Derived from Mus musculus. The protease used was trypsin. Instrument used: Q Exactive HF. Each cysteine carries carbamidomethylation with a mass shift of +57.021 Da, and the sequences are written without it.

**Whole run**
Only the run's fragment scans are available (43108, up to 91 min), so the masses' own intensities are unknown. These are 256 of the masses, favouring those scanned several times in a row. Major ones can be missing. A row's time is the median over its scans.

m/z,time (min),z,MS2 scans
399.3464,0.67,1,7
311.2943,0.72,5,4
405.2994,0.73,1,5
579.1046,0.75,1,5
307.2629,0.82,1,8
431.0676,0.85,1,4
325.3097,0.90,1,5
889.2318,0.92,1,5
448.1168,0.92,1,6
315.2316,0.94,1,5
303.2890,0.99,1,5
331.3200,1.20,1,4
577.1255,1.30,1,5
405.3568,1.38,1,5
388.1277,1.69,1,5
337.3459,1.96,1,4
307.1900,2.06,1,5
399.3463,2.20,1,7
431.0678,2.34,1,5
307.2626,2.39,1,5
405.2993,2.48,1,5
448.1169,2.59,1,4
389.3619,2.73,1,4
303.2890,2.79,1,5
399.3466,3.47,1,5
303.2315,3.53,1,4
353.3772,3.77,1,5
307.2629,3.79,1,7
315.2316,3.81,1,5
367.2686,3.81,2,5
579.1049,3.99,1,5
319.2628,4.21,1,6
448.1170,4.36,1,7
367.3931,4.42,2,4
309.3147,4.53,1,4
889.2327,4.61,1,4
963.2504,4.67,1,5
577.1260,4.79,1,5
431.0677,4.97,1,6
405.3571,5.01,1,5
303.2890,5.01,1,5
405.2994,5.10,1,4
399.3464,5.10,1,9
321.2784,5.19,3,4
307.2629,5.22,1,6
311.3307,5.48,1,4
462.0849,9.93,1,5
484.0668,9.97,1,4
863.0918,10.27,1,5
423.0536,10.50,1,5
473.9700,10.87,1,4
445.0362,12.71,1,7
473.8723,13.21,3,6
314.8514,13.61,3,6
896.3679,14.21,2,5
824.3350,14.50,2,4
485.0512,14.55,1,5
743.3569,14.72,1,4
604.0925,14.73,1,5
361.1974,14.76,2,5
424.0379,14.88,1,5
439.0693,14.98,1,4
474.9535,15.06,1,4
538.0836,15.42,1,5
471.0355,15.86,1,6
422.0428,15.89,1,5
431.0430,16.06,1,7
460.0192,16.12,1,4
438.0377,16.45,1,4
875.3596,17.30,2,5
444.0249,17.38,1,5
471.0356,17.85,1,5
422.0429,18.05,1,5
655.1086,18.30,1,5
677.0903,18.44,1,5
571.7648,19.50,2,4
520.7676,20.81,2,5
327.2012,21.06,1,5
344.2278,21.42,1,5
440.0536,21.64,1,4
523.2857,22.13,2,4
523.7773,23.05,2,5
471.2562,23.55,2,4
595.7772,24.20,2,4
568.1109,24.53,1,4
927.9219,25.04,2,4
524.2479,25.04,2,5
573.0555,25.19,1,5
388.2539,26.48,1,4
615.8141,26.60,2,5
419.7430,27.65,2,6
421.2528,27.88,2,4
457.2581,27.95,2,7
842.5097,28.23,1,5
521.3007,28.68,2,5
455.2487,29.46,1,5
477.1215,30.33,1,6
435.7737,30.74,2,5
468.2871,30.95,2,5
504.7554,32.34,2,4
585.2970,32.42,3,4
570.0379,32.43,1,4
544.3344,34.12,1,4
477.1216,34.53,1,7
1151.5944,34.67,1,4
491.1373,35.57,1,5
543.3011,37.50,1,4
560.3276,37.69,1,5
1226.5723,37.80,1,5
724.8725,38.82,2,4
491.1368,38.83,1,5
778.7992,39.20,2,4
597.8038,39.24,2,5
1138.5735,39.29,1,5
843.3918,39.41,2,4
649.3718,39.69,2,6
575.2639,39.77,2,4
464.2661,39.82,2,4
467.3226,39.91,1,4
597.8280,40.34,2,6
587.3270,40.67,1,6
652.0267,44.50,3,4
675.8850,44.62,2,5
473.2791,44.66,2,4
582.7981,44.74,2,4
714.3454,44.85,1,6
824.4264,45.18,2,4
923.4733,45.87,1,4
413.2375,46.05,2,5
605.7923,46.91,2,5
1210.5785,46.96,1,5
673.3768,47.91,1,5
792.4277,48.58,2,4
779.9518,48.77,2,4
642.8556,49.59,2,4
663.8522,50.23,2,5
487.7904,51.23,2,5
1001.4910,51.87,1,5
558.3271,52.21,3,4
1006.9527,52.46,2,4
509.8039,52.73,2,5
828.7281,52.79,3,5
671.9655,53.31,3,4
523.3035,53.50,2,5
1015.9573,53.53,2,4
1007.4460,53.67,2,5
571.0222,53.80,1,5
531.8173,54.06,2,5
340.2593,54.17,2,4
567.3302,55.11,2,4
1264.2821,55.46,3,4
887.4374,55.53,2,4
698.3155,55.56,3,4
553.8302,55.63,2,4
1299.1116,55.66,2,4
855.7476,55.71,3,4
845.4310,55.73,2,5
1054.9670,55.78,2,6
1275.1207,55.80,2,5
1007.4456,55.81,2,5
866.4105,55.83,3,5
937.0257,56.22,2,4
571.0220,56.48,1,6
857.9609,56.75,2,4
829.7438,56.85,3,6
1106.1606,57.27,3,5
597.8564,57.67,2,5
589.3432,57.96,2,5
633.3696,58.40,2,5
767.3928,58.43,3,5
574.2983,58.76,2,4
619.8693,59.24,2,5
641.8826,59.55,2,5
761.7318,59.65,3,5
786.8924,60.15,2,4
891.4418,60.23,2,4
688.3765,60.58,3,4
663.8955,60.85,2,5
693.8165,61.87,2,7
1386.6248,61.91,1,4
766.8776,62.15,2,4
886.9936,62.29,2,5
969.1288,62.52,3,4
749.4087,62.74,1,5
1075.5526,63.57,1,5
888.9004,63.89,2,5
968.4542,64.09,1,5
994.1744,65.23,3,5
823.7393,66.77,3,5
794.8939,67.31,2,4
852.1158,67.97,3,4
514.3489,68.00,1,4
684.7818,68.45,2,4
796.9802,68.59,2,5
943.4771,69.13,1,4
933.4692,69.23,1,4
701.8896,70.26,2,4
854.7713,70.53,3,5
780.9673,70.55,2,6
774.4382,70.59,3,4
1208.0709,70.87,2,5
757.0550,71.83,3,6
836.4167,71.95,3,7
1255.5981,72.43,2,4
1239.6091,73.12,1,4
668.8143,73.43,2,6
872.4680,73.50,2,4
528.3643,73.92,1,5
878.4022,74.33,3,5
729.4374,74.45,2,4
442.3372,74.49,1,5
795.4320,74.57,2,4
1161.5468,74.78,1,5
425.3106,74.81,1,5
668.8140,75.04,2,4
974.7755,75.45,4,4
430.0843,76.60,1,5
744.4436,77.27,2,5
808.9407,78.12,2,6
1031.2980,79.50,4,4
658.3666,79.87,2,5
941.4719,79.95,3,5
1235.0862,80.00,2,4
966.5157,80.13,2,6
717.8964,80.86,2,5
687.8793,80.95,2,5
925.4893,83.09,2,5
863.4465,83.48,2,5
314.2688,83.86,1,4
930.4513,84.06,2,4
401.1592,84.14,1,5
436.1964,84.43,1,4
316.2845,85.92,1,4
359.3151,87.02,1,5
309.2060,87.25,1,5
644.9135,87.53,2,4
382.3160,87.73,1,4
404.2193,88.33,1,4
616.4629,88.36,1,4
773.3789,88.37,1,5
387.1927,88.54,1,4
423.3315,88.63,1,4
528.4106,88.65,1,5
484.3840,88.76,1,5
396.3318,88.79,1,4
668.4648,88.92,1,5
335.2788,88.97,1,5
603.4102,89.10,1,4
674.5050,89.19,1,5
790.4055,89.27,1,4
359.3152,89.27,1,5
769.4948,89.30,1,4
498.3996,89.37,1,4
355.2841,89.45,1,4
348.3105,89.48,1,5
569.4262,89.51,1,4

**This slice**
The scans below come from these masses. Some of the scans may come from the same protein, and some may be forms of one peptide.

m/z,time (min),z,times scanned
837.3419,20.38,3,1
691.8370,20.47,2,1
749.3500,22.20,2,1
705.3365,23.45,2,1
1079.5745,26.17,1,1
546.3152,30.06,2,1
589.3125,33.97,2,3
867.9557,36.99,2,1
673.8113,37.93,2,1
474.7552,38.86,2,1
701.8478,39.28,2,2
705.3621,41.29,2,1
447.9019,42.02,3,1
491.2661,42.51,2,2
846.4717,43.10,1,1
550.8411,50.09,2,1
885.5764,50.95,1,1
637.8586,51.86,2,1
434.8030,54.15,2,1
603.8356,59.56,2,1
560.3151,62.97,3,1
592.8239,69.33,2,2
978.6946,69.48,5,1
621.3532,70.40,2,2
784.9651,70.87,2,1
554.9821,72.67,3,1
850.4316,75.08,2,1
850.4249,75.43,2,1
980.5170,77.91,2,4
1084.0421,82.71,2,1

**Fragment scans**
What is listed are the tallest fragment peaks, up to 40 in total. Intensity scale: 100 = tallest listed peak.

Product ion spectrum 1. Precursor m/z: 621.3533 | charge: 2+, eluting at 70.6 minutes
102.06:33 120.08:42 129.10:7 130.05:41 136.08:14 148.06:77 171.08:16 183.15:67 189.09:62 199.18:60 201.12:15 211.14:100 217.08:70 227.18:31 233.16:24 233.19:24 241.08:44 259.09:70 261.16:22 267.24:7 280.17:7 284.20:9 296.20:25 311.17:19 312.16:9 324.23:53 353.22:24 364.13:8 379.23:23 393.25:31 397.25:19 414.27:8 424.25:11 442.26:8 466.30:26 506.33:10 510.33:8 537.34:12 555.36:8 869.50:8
Top candidate: LLGASLPLLSEE - near certain
From: Myb-binding protein 1A (Mybbp1a, Q7TPV4)
Peaks accounted for:
148.06,y1
259.09,y2-H2O
199.18,a2
324.23,internal-LPL
130.05,y1-H2O
102.06,immonium E
227.18,b2
537.34,b6-H2O
424.25,b5-H2O
284.20,b3
442.26,b5
555.36,b6
414.27,a5
364.13,y3

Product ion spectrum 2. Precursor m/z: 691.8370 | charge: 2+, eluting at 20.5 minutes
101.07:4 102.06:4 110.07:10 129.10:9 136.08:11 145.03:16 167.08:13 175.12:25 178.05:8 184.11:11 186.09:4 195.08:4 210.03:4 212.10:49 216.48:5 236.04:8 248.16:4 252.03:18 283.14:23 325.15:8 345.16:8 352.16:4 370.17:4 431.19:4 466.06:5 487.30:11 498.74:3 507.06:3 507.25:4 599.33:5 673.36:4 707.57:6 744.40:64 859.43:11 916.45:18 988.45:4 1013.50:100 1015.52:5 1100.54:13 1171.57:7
Top candidate: PNASPGDAGEQAIR - near certain
From: Vinculin (Vcl, Q64727)
Peaks accounted for:
1013.50,y10
744.40,y7
212.10,b2
175.12,y1
283.14,b3
916.45,y9
1100.54,y11
859.43,y8
487.30,y4
184.11,a2
1171.57,y12
673.36,y6
186.09,internal-NA
102.06,immonium E
370.17,b4
352.16,b4-H2O
507.25,y10++
195.08,b2-NH3
101.07,immonium Q
498.74,y10-NH3++

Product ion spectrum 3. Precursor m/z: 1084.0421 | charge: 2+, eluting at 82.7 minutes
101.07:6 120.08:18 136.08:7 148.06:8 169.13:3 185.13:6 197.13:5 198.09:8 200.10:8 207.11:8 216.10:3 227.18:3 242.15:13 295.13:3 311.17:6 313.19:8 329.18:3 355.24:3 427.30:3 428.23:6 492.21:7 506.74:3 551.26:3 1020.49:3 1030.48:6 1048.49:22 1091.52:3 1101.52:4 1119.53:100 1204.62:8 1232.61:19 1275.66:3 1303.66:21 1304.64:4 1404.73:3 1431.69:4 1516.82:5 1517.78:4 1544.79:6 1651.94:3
Top candidate: EAARPCYSLALAQLLQSFE - near certain
From: Myb-binding protein 1A (Mybbp1a, Q7TPV4)
Peaks accounted for:
1119.53,b10
1048.49,b9
1303.66,b12
1232.61,b11
120.08,immonium F
242.15,internal-QL
148.06,y1
1204.62,a11
198.09,internal-QS-H2O
200.10,internal-AQ
313.19,internal-LAQ
136.08,immonium Y
492.21,y4-H2O
1030.48,b9-H2O
428.23,b4
185.13,internal-LA
101.07,immonium Q
311.17,internal-LQS-H2O
1544.79,b14
1101.52,b10-H2O
216.10,internal-QS
295.13,y2
1275.66,a12
329.18,internal-LQS
551.26,b10-H2O++
227.18,internal-LL
1020.49,a9
355.24,internal-QLL

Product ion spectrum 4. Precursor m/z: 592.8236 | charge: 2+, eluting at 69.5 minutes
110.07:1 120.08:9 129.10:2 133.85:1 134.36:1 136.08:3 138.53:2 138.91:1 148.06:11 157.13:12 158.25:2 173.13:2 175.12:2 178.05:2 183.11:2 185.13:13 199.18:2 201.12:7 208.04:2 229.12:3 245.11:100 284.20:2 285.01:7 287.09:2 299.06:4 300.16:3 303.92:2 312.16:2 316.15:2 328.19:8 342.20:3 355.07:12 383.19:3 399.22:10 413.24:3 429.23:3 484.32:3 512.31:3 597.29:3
Top candidate: ALVDILSEVPE - near certain
From: Myb-binding protein 1A (Mybbp1a, Q7TPV4)
Peaks accounted for:
245.11,y2
185.13,b2
157.13,a2
148.06,y1
399.22,b4
328.19,internal-LVD
201.12,internal-LS
229.12,internal-DI
484.32,a5
342.20,internal-DIL
429.23,internal-DILS
512.31,b5
316.15,internal-SEV
284.20,b3
173.13,internal-LS-CO
183.11,internal-LS-H2O

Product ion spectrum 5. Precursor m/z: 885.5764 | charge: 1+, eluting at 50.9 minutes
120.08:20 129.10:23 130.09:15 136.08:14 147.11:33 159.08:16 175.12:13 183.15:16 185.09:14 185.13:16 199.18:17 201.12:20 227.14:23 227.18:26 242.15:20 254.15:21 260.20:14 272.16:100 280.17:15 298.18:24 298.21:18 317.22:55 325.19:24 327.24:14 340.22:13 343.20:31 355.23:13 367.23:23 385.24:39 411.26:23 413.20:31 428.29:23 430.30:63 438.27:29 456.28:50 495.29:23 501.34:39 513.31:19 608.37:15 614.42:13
Top candidate: SALLALGLK - near certain
From: Splicing factor 3A subunit 3 (Sf3a3, Q9D554)
Peaks accounted for:
272.16,b3
430.30,y4
317.22,y3
456.28,b5
501.34,y5
385.24,b4
147.11,y1
438.27,b5-H2O
227.18,internal-LL
428.29,a5
367.23,b4-H2O
129.10,y1-H2O
242.15,internal-ALG
298.21,internal-ALL
199.18,internal-LL-CO
159.08,b2
185.13,internal-AL
608.37,b7-H2O
260.20,y2
614.42,y6
355.23,internal-LALG

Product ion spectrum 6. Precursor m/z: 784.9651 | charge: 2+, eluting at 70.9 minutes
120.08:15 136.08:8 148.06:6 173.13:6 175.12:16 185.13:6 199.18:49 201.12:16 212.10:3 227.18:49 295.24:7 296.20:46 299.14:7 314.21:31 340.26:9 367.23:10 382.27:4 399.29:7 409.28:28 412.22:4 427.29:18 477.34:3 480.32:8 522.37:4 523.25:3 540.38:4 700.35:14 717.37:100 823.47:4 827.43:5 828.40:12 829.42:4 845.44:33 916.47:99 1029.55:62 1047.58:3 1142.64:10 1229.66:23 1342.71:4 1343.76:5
Top candidate: ILLSLLAQPSNLMR - near certain
From: Myb-binding protein 1A (Mybbp1a, Q7TPV4)
Peaks accounted for:
717.37,y6
916.47,y8
1029.55,y9
199.18,a2
227.18,b2
296.20,internal-LLS-H2O
845.44,y7
314.21,internal-LLS
409.28,b4-H2O
1229.66,y11
427.29,b4
175.12,y1
201.12,internal-LS
700.35,y6-NH3
828.40,y7-NH3
1142.64,y10
340.26,b3
299.14,internal-PSN
399.29,a4
173.13,internal-LS-CO
185.13,internal-LA
827.43,y7-H2O
412.22,internal-PSNL
522.37,b5-H2O
540.38,b5

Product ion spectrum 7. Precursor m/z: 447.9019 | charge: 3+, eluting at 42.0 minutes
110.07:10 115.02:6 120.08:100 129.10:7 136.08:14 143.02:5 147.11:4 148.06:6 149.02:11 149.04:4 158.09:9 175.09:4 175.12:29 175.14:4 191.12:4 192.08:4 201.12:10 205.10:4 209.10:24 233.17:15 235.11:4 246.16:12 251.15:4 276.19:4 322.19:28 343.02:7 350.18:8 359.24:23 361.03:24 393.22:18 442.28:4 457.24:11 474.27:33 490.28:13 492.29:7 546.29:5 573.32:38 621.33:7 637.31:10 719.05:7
Top candidate: AHLAVNDFDLAR - near certain
From: Peptidyl-prolyl cis-trans isomerase FKBP4 (Fkbp4, P30416)
Peaks accounted for:
120.08,immonium F
474.27,y4
175.12,y1
322.19,b3
209.10,b2
359.24,y3
393.22,b4
246.16,y2
457.24,y4-NH3
110.07,immonium H
158.09,y1-NH3
492.29,b5
621.33,y5
251.15,internal-HL

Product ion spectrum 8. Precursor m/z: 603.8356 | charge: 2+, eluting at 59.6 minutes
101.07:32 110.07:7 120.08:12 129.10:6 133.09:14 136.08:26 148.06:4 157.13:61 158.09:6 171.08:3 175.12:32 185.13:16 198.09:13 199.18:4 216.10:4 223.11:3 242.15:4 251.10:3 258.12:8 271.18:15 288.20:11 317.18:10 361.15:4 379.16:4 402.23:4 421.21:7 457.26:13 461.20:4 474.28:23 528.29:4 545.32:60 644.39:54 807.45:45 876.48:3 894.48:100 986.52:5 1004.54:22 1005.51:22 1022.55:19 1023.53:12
Top candidate: ALQSYVAWLR - near certain
From: Myb-binding protein 1A (Mybbp1a, Q7TPV4)
Peaks accounted for:
894.48,y7
157.13,a2
545.32,y4
644.39,y5
807.45,y6
175.12,y1
101.07,immonium Q
136.08,immonium Y
474.28,y3
1004.54,y8-H2O
1005.51,y8-NH3
1022.55,y8
185.13,b2
271.18,y2-NH3
198.09,internal-QS-H2O
457.26,y3-NH3
288.20,y2
258.12,internal-AW
421.21,internal-SYVA
158.09,y1-NH3
379.16,internal-QSY
528.29,y4-NH3
242.15,internal-LQ
361.15,internal-QSY-H2O
216.10,internal-QS
876.48,y7-H2O
223.11,internal-SY-CO
251.10,internal-SY

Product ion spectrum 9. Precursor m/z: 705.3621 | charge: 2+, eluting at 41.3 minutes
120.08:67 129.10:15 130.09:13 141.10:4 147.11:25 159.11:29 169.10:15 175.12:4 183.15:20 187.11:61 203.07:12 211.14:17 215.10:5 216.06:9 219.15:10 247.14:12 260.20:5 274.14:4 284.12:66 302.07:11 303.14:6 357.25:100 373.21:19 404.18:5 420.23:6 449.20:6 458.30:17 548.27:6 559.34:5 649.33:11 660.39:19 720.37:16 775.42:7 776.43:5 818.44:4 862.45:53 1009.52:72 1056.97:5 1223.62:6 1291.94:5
Top candidate: VSDVFSDTTTPIK - near certain
From: Vinculin (Vcl, Q64727)
Peaks accounted for:
357.25,y3
1009.52,y9
120.08,immonium F
284.12,b3-H2O
187.11,b2
862.45,y8
159.11,a2
147.11,y1
183.15,internal-PI-CO
660.39,y6
458.30,y4
211.14,internal-PI
129.10,y1-H2O
169.10,b2-H2O
130.09,y1-NH3
203.07,internal-SD
247.14,internal-VF
219.15,internal-VF-CO
775.42,y7
1223.62,y11
548.27,b5
449.20,internal-SDVF
215.10,internal-DV
559.34,y5
260.20,y2
274.14,a3

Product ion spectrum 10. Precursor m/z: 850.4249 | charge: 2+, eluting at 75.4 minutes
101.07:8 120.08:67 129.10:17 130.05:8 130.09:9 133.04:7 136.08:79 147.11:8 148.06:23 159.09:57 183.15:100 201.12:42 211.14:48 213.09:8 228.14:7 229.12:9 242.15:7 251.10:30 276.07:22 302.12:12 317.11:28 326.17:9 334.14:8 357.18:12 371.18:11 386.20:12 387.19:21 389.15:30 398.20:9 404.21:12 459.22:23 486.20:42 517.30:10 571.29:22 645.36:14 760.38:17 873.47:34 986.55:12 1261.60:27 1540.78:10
Top candidate: DIPLCDILDQIQEK - very likely
From: Myb-binding protein 1A (Mybbp1a, Q7TPV4)
Peaks accounted for:
201.12,a2
486.20,internal-PLCD
873.47,y7
389.15,internal-LCD
1261.60,y10
387.19,y3-NH3
129.10,y1-H2O
760.38,y6
645.36,y5
357.18,internal-LDQ
404.21,y3
386.20,y3-H2O
986.55,y8
371.18,internal-PLC
517.30,y4
130.09,y1-NH3
229.12,b2
326.17,b3
147.11,y1
101.07,immonium Q
133.04,immonium C(cam)

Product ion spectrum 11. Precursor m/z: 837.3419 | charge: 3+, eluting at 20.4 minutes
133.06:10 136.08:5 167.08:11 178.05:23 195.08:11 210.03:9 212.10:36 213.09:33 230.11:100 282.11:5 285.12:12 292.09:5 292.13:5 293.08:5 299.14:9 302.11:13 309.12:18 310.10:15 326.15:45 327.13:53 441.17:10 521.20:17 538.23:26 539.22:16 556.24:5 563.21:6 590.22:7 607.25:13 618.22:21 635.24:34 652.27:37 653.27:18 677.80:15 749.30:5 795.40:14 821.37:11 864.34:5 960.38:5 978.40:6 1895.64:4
Top candidate: none found

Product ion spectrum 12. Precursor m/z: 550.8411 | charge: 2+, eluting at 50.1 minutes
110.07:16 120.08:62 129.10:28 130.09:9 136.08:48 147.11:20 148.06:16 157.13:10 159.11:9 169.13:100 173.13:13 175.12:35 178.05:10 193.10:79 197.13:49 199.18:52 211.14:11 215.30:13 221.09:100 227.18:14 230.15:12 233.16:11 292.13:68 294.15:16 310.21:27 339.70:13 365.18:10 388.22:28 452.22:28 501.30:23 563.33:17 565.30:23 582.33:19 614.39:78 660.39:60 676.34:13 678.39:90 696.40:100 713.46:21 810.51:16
Top candidate: LLPVLISAM(ox)K - near certain
From: Vinculin (Vcl, Q64727)
Peaks accounted for:
678.39,y6
614.39,y6-CH4SO
199.18,a2
452.22,y4
388.22,y4-CH4SO
129.10,y1-H2O
310.21,internal-LPV
565.30,y5
501.30,y5-CH4SO
713.46,y7-CH4SO
147.11,y1
294.15,y2
810.51,y8-CH4SO
227.18,b2
230.15,y2-CH4SO
365.18,y3
130.09,y1-NH3

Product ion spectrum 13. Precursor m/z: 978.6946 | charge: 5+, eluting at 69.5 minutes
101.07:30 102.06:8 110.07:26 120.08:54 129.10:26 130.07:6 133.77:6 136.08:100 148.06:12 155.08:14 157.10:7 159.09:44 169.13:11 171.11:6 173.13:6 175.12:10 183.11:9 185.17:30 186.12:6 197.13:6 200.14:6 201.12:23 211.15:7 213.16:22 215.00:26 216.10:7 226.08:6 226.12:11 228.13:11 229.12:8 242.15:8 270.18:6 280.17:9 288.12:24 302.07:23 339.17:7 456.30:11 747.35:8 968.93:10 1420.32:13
Top candidate: no reliable match

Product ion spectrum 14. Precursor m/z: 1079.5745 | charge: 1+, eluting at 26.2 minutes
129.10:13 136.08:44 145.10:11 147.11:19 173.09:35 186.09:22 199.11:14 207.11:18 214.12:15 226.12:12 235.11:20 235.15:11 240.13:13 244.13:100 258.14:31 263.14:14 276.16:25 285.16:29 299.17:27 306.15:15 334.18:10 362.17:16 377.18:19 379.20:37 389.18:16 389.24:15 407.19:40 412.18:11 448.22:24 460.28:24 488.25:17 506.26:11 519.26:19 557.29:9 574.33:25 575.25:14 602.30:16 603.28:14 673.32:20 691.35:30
Top candidate: TAAYVNAIEK - near certain
From: Glutamate dehydrogenase 1, mitochondrial (Glud1, P26443)
Peaks accounted for:
244.13,b3
136.08,immonium Y
407.19,b4
379.20,a4
173.09,b2
258.14,y2-H2O
691.35,b7
285.16,internal-VNA
299.17,internal-NAI
276.16,y2
460.28,y4
448.22,internal-AYVN
186.09,internal-NA
235.11,internal-AY
147.11,y1
207.11,internal-AY-CO
488.25,b5-H2O
602.30,b6-H2O
306.15,internal-AAY
214.12,internal-VN
389.24,y3
603.28,b6-NH3
263.14,internal-YV
129.10,y1-H2O
235.15,internal-YV-CO
506.26,b5
145.10,a2
334.18,internal-AYV
557.29,y5-NH3

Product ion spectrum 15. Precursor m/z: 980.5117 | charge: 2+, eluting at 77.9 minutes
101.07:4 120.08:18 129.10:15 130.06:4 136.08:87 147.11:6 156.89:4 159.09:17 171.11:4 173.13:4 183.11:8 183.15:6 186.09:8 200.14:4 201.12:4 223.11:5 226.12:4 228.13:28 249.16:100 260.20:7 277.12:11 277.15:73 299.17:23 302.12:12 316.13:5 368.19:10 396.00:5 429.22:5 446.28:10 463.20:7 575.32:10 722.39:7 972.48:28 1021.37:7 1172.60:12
Top candidate: LYLNAGGVTVSYFEWLK - near certain
From: Glutamate dehydrogenase 1, mitochondrial (Glud1, P26443)
Peaks accounted for:
249.16,a2
136.08,immonium Y
277.15,b2
228.13,internal-LN
972.48,y7
299.17,internal-LNA
120.08,immonium F
159.09,immonium W
129.10,y1-H2O
1172.60,y9
277.12,internal-FE
446.28,y3
575.32,b5
183.11,internal-VT-H2O
186.09,internal-NA
463.20,internal-FEW
260.20,y2
722.39,y5
147.11,y1
429.22,internal-EWL
316.13,internal-EW
173.13,internal-VT-CO
201.12,internal-VT
200.14,internal-LN-CO

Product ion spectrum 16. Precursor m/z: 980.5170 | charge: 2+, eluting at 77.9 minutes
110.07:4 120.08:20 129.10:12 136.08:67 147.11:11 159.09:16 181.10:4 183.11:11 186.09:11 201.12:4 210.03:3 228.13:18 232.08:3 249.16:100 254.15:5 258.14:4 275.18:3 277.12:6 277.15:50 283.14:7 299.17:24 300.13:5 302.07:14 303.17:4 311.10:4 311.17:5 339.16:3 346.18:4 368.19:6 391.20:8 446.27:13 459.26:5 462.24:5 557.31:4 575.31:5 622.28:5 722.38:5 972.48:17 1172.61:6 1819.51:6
Same precursor as scan 15 and at about the same time. Recurring here: that scan's b2, b5, y1, y3, y5, y7 and y9.
Top candidate: LYLNAGGVTVSYFEWLK - likely
From: Glutamate dehydrogenase 1, mitochondrial (Glud1, P26443), if the peptide is right
Peaks accounted for:
249.16,a2
136.08,immonium Y
277.15,b2
299.17,internal-LNA
120.08,immonium F
228.13,internal-LN
972.48,y7
159.09,immonium W
446.27,y3
129.10,y1-H2O
186.09,internal-NA
183.11,internal-VT-H2O
147.11,y1
391.20,internal-YLN
1172.61,y9
722.38,y5
300.13,internal-NAGG
462.24,internal-YLNA
575.31,b5
201.12,internal-VT
557.31,b5-H2O
258.14,internal-GVT

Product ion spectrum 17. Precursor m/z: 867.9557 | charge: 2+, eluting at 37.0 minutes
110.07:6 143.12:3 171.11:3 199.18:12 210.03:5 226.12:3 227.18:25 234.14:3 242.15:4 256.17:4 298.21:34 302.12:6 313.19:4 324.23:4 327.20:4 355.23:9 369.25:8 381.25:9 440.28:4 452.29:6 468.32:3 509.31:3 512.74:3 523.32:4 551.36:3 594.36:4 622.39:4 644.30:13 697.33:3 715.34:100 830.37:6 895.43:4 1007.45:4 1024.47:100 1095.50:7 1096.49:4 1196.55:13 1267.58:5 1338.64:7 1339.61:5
Top candidate: LLAVAATAPPDAPNREE - near certain
From: Vinculin (Vcl, Q64727)
Peaks accounted for:
1024.47,y9
715.34,y6
298.21,b3
227.18,b2
644.30,y5
1196.55,y11
199.18,a2
355.23,internal-LAVA
1095.50,y10
1338.64,y13
830.37,y7
1267.58,y12
242.15,internal-AVA
1007.45,y9-NH3
622.39,b7-H2O
313.19,internal-AVAA
171.11,internal-AV
143.12,internal-AV-CO
697.33,y6-H2O
468.32,b5
512.74,y9++

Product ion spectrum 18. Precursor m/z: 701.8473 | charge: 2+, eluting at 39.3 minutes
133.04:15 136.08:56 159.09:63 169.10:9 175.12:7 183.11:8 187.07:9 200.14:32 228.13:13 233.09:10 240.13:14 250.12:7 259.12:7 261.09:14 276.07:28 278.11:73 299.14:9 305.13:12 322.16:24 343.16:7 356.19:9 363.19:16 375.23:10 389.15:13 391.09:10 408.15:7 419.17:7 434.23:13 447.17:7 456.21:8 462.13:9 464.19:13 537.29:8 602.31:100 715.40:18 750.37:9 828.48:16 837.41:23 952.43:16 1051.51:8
Top candidate: ADCDILIPAASEK - near certain
From: Glutamate dehydrogenase 1, mitochondrial (Glud1, P26443)
Peaks accounted for:
602.31,y6
715.40,y7
828.48,y8
363.19,y3
133.04,immonium C(cam)
240.13,internal-PAA
389.15,internal-CDI
434.23,y4
391.09,internal-DCD
462.13,b4
187.07,b2
456.21,internal-PAASE

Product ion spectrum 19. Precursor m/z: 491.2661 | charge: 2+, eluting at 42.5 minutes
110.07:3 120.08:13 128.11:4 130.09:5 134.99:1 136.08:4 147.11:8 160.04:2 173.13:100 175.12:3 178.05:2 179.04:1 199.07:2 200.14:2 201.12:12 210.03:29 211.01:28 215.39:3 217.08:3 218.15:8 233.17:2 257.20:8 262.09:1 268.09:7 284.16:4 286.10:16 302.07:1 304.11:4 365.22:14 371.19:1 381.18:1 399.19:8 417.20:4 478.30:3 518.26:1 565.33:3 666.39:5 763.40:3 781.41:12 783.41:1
Top candidate: SLDTSLFAK - near certain
From: Splicing factor 3A subunit 3 (Sf3a3, Q9D554)
Peaks accounted for:
173.13,a2
286.10,internal-DTS-H2O
365.22,y3
120.08,immonium F
201.12,b2
781.41,y7
399.19,b4-H2O
218.15,y2
147.11,y1
130.09,y1-NH3
666.39,y6
417.20,b4
304.11,internal-DTS
478.30,y4
565.33,y5
763.40,y7-H2O
217.08,internal-DT
199.07,internal-DT-H2O
200.14,y2-H2O

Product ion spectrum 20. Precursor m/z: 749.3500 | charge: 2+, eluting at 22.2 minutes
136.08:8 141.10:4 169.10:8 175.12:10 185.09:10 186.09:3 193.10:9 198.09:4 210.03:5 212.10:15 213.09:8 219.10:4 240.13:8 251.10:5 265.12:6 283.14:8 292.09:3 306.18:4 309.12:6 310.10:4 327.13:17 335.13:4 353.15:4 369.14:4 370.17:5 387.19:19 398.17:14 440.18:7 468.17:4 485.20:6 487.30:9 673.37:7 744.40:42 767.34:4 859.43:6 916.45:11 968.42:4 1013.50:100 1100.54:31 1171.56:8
Relative to scan 2, this peptide measures about 115.03 Da heavier. Shared peaks include scan 2's y4, y6, y7, y8, y9, y10, y11 and y12. Moved by the same mass: that scan's b2 to 327.13 (b3 here), b3 to 398.17 (b4 here), b4 to 485.20 (b5 here).
Top candidate: DPNASPGDAGEQAIR - near certain
From: Vinculin (Vcl, Q64727)
Peaks accounted for:
1013.50,y10
744.40,y7
1100.54,y11
327.13,b3
212.10,internal-PN
398.17,b4
916.45,y9
185.09,a2
175.12,y1
487.30,y4
213.09,b2
1171.56,y12
283.14,internal-PNA
673.37,y6
309.12,b3-H2O
485.20,b5
859.43,y8
370.17,a4
468.17,b5-NH3
310.10,b3-NH3
186.09,internal-NA

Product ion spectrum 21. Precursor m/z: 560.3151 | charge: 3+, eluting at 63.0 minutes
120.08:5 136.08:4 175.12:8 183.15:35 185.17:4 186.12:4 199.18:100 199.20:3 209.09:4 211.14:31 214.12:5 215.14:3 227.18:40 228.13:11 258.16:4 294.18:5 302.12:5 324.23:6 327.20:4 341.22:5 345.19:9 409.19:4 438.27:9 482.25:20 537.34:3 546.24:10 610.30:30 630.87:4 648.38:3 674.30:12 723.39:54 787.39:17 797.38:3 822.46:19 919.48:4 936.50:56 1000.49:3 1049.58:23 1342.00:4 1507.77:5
Top candidate: LLEPLLNVIQHSM(ox)R - near certain
From: Myb-binding protein 1A (Mybbp1a, Q7TPV4)
Peaks accounted for:
199.18,a2
936.50,y8-CH4SO
723.39,y6-CH4SO
227.18,b2
610.30,y5-CH4SO
1049.58,y9-CH4SO
482.25,y4-CH4SO
822.46,y7-CH4SO
787.39,y6
674.30,y5
546.24,y4
438.27,internal-PLLN
345.19,y3-CH4SO
175.12,y1
324.23,internal-PLL
341.22,internal-LLN
327.20,internal-LNV
409.19,y3
258.16,y2-CH4SO
1000.49,y8
537.34,internal-PLLNV

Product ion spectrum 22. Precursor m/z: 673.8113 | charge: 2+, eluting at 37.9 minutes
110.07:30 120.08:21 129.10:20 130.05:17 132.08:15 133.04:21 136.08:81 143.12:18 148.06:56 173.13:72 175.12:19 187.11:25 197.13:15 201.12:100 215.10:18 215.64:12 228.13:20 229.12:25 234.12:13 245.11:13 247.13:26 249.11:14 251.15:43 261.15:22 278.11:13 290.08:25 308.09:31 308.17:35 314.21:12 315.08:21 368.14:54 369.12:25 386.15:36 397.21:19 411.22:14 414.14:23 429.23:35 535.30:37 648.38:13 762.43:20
Top candidate: LHGLNINYNCE - near certain
From: Splicing factor 3A subunit 3 (Sf3a3, Q9D554)
Peaks accounted for:
136.08,immonium Y
148.06,y1
251.15,b2
535.30,b5
308.17,b3
308.09,y2
110.07,immonium H
290.08,y2-H2O
133.04,immonium C(cam)
762.43,b7
130.05,y1-H2O
648.38,b6

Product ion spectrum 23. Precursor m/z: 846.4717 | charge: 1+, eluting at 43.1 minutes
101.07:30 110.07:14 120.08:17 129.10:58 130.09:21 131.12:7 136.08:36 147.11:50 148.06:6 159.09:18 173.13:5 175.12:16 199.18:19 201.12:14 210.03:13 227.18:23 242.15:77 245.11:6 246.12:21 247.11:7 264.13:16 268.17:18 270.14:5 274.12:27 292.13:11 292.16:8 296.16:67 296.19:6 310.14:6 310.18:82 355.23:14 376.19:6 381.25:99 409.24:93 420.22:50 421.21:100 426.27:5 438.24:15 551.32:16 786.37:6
Top candidate: (pyro)-QALLQYK - near certain
From: Peptidyl-prolyl cis-trans isomerase FKBP4 (Fkbp4, P30416)
Peaks accounted for:
381.25,a4
409.24,b4
310.18,y2
296.16,b3
129.10,y1-H2O
147.11,y1
420.22,y3-H2O
136.08,immonium Y
101.07,immonium Q
268.17,a3
551.32,y4
438.24,y3
355.23,internal-LLQ
292.16,y2-H2O
426.27,internal-ALLQ

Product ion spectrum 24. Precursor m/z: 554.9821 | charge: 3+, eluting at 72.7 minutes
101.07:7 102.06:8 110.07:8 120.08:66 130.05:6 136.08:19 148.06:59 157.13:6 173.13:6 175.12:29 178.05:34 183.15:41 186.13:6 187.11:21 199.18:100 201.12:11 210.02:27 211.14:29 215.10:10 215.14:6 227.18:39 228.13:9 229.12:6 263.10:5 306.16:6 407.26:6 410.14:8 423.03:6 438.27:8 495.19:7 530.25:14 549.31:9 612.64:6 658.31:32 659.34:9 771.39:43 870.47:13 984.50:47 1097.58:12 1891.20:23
Relative to scan 21, the neutral mass is about 16.00 Da lighter. Shared peaks include scan 21's b2 and y1. Shifted by that mass: scan 21's y4 to 530.25, y5 to 658.31, y6 to 771.39, y8 to 984.50.
Top candidate: LLEPLLNVIQHSMR - near certain
From: Myb-binding protein 1A (Mybbp1a, Q7TPV4)
Peaks accounted for:
199.18,a2
984.50,y8
771.39,y6
183.15,internal-PL-CO
227.18,b2
658.31,y5
175.12,y1
211.14,internal-PL
530.25,y4
870.47,y7
1097.58,y9
228.13,internal-LN
549.31,y9++
110.07,immonium H
102.06,immonium E
101.07,immonium Q
306.16,y2

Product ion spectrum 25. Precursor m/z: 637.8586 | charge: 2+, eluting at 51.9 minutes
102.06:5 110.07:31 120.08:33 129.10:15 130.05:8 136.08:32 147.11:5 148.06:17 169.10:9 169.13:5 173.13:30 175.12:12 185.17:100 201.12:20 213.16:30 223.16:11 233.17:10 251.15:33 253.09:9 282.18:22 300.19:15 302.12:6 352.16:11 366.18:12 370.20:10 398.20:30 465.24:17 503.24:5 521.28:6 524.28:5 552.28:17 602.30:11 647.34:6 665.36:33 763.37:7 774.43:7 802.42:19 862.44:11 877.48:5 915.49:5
Top candidate: LVSLVDHLHLE - near certain
From: Myb-binding protein 1A (Mybbp1a, Q7TPV4)
Peaks accounted for:
185.17,a2
251.15,internal-HL
110.07,immonium H
398.20,y3
213.16,b2
173.13,internal-SL-CO
282.18,b3-H2O
201.12,internal-SL
465.24,internal-LVDH
148.06,y1
300.19,b3
366.18,internal-DHL
862.44,y7
352.16,internal-VDH
223.16,internal-HL-CO
253.09,internal-DH
130.05,y1-H2O
763.37,y6
503.24,internal-DHLH
102.06,immonium E

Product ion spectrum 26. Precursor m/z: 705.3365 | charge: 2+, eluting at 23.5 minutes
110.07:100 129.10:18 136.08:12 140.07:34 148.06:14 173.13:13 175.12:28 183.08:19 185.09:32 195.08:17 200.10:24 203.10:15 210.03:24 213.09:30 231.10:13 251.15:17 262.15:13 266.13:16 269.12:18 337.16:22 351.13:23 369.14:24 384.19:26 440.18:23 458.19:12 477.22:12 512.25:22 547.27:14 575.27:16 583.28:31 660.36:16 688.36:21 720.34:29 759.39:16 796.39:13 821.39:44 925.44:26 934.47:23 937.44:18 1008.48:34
Top candidate: ETSSALTHAGAHLD - near certain
From: Splicing factor 3A subunit 3 (Sf3a3, Q9D554)
Peaks accounted for:
110.07,immonium H
821.39,y8
1008.48,b11-H2O
583.28,y6
213.09,b2-H2O
720.34,y7
384.19,y3
200.10,internal-AGA
934.47,y9
512.25,y5
337.16,internal-HAGA
937.44,b10-H2O
251.15,internal-HL
266.13,internal-HAG
203.10,a2
231.10,b2
458.19,b5-H2O

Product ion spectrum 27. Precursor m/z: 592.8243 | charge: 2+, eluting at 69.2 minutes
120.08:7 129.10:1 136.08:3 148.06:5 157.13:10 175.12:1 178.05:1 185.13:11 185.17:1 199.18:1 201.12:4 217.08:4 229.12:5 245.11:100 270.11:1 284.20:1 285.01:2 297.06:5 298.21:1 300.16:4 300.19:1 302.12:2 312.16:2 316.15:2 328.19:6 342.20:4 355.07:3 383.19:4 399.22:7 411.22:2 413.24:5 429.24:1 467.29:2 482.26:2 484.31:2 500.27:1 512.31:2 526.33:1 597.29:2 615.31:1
Same precursor as scan 4 and at about the same time. The peaks in common include scan 4's b2, b3, b4, b5, y1 and y2.
Top candidate: ALVDILSEVPE - near certain
From: Myb-binding protein 1A (Mybbp1a, Q7TPV4)
Peaks accounted for:
245.11,y2
185.13,b2
157.13,a2
399.22,b4
328.19,internal-LVD
229.12,internal-DI
148.06,y1
201.12,internal-LS
342.20,internal-DIL
217.08,internal-SE
512.31,b5
484.31,a5
316.15,internal-SEV
284.20,b3
429.24,internal-DILS

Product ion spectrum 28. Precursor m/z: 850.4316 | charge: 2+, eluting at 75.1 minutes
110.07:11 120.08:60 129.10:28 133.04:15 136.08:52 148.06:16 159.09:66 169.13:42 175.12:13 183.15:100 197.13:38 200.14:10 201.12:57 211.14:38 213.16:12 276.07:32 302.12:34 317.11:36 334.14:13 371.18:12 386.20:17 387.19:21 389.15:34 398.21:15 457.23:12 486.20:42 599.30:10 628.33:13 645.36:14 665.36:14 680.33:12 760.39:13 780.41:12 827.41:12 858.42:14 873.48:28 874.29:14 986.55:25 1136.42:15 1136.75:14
Same precursor as scan 10 and at about the same time. Shared peaks include scan 10's y5, y6, y7 and y8.
Top candidate: DIPLCDILDQIQEK - very likely
From: Myb-binding protein 1A (Mybbp1a, Q7TPV4)
Peaks accounted for:
201.12,a2
486.20,internal-PLCD
389.15,internal-LCD
129.10,y1-H2O
873.48,y7
986.55,y8
387.19,y3-NH3
386.20,y3-H2O
133.04,immonium C(cam)
645.36,y5
760.39,y6
628.33,y5-NH3
371.18,internal-PLC
827.41,b7
457.23,internal-DILD
599.30,b5

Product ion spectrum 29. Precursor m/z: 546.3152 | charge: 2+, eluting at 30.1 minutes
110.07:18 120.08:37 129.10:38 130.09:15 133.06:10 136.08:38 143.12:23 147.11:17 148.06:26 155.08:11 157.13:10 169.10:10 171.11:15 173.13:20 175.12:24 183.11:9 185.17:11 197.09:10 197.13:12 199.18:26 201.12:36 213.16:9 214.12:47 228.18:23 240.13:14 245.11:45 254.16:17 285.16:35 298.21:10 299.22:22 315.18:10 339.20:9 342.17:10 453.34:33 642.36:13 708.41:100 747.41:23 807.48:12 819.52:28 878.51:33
Top candidate: VNAVPRPIPE - near certain
From: Transmembrane 9 superfamily member 3 (Tm9sf3, Q9ET30)
Peaks accounted for:
708.41,y6
214.12,b2
245.11,y2
285.16,b3
878.51,y8
148.06,y1
807.48,y7
197.09,b2-NH3

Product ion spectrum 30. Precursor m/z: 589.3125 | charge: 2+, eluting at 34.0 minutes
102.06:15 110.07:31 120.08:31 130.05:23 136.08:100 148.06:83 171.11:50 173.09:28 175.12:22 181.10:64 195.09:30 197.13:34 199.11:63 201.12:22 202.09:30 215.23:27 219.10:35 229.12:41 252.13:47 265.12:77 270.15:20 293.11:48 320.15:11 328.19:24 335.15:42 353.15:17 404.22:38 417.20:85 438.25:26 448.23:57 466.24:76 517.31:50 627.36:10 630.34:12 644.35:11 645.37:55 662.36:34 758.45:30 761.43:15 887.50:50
Top candidate: HGGTIPVVPTAE - near certain
From: Glutamate dehydrogenase 1, mitochondrial (Glud1, P26443)
Peaks accounted for:
417.20,y4
148.06,y1
466.24,b5
448.23,b5-H2O
252.13,internal-PTA-H2O
335.15,b4-H2O
219.10,y2
662.36,b7
110.07,immonium H
195.09,b2
438.25,a5
130.05,y1-H2O
270.15,internal-PTA
102.06,immonium E
761.43,b8
644.35,b7-H2O
320.15,y3

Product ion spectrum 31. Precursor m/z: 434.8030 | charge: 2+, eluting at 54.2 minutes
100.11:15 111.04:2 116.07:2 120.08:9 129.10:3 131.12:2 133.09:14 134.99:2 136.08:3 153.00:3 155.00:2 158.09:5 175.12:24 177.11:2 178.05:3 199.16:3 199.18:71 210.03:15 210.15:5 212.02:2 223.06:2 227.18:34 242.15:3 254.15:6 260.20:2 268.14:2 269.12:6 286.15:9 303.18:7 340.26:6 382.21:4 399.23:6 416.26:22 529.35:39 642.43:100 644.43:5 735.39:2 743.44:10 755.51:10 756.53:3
Top candidate: LLLLLGAR - very likely; or LLIILGAR - long shot
I/L variants: identical fragment masses.
From: Thioredoxin domain-containing protein 5 (Txndc5, Q91W90)
Peaks accounted for, assuming the first:
642.43,y6
199.18,a2
529.35,y5
227.18,b2
175.12,y1
416.26,y4
755.51,y7
286.15,y3-NH3
303.18,y3
340.26,b3
399.23,y4-NH3
158.09,y1-NH3
242.15,internal-LGA

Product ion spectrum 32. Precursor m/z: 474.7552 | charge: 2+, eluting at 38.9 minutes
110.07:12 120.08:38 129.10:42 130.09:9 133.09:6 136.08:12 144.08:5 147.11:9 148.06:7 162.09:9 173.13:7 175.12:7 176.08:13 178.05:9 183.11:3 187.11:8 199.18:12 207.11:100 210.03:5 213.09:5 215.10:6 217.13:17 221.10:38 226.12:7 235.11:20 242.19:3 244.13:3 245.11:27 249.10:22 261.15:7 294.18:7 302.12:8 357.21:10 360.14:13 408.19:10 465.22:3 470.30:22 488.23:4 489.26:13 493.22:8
Top candidate: SFLLKDPE - near certain
From: Serine hydroxymethyltransferase, mitochondrial (Shmt2, Q9CZN7)
Peaks accounted for:
207.11,a2
120.08,immonium F
245.11,y2
470.30,internal-LLKD
235.11,b2
360.14,y3
357.21,internal-LKD
148.06,y1
488.23,y4

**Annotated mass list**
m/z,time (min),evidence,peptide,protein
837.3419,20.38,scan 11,not assigned,-
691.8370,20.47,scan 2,PNASPGDAGEQAIR,Vcl
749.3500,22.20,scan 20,DPNASPGDAGEQAIR,Vcl
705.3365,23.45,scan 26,ETSSALTHAGAHLD,Sf3a3
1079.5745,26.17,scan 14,TAAYVNAIEK,Glud1
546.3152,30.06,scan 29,VNAVPRPIPE,Tm9sf3
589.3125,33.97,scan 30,HGGTIPVVPTAE,Glud1
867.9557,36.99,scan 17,LLAVAATAPPDAPNREE,Vcl
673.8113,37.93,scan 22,LHGLNINYNCE,Sf3a3
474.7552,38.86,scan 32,SFLLKDPE,Shmt2
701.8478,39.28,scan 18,ADCDILIPAASEK,Glud1
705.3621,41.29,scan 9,VSDVFSDTTTPIK,Vcl
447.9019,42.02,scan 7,AHLAVNDFDLAR,Fkbp4
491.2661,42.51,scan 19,SLDTSLFAK,Sf3a3
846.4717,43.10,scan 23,(pyro)-QALLQYK,Fkbp4
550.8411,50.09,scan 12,LLPVLISAM(ox)K,Vcl
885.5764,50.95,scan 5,SALLALGLK,Sf3a3
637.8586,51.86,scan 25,LVSLVDHLHLE,Mybbp1a
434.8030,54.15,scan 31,LLLLLGAR,Txndc5
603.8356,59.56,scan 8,ALQSYVAWLR,Mybbp1a
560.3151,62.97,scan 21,LLEPLLNVIQHSM(ox)R,Mybbp1a
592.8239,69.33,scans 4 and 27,ALVDILSEVPE,Mybbp1a
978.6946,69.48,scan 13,not assigned,-
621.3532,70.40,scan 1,LLGASLPLLSEE,Mybbp1a
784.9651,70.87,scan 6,ILLSLLAQPSNLMR,Mybbp1a
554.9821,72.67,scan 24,LLEPLLNVIQHSMR,Mybbp1a
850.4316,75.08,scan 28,DIPLCDILDQIQEK,Mybbp1a
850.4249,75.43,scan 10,DIPLCDILDQIQEK,Mybbp1a
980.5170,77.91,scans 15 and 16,LYLNAGGVTVSYFEWLK,Glud1
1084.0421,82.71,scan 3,EAARPCYSLALAQLLQSFE,Mybbp1a

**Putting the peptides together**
- Scans 1, 3, 4, 6, 8, 10, 21, 24, 25, 27 and 28: 8 peptides of Myb-binding protein 1A (Mybbp1a, Q7TPV4). These scans cover residues 84-116, 178-188, 306-317, 400-409, 454-464, 652-665 and 847-860 of its 1344 residues.
- Scans 2, 9, 12, 17 and 20: 5 peptides of Vinculin (Vcl, Q64727). These scans cover residues 201-210, 286-300 and 595-624 of its 1066 residues.
- Scans 5, 19, 22 and 26: 4 peptides of Splicing factor 3A subunit 3 (Sf3a3, Q9D554). These scans cover residues 232-245, 265-273, 295-303 and 399-409 of its 501 residues.
- Scans 7 and 23: 2 peptides of Peptidyl-prolyl cis-trans isomerase FKBP4 (Fkbp4, P30416). These scans cover residues 288-294 and 362-373 of its 458 residues.
- Scans 14, 15, 18 and 30: 4 peptides of Glutamate dehydrogenase 1, mitochondrial (Glud1, P26443). These scans cover residues 374-386, 428-444, 481-492 and 536-545 of its 558 residues. Scan 16 may belong here too.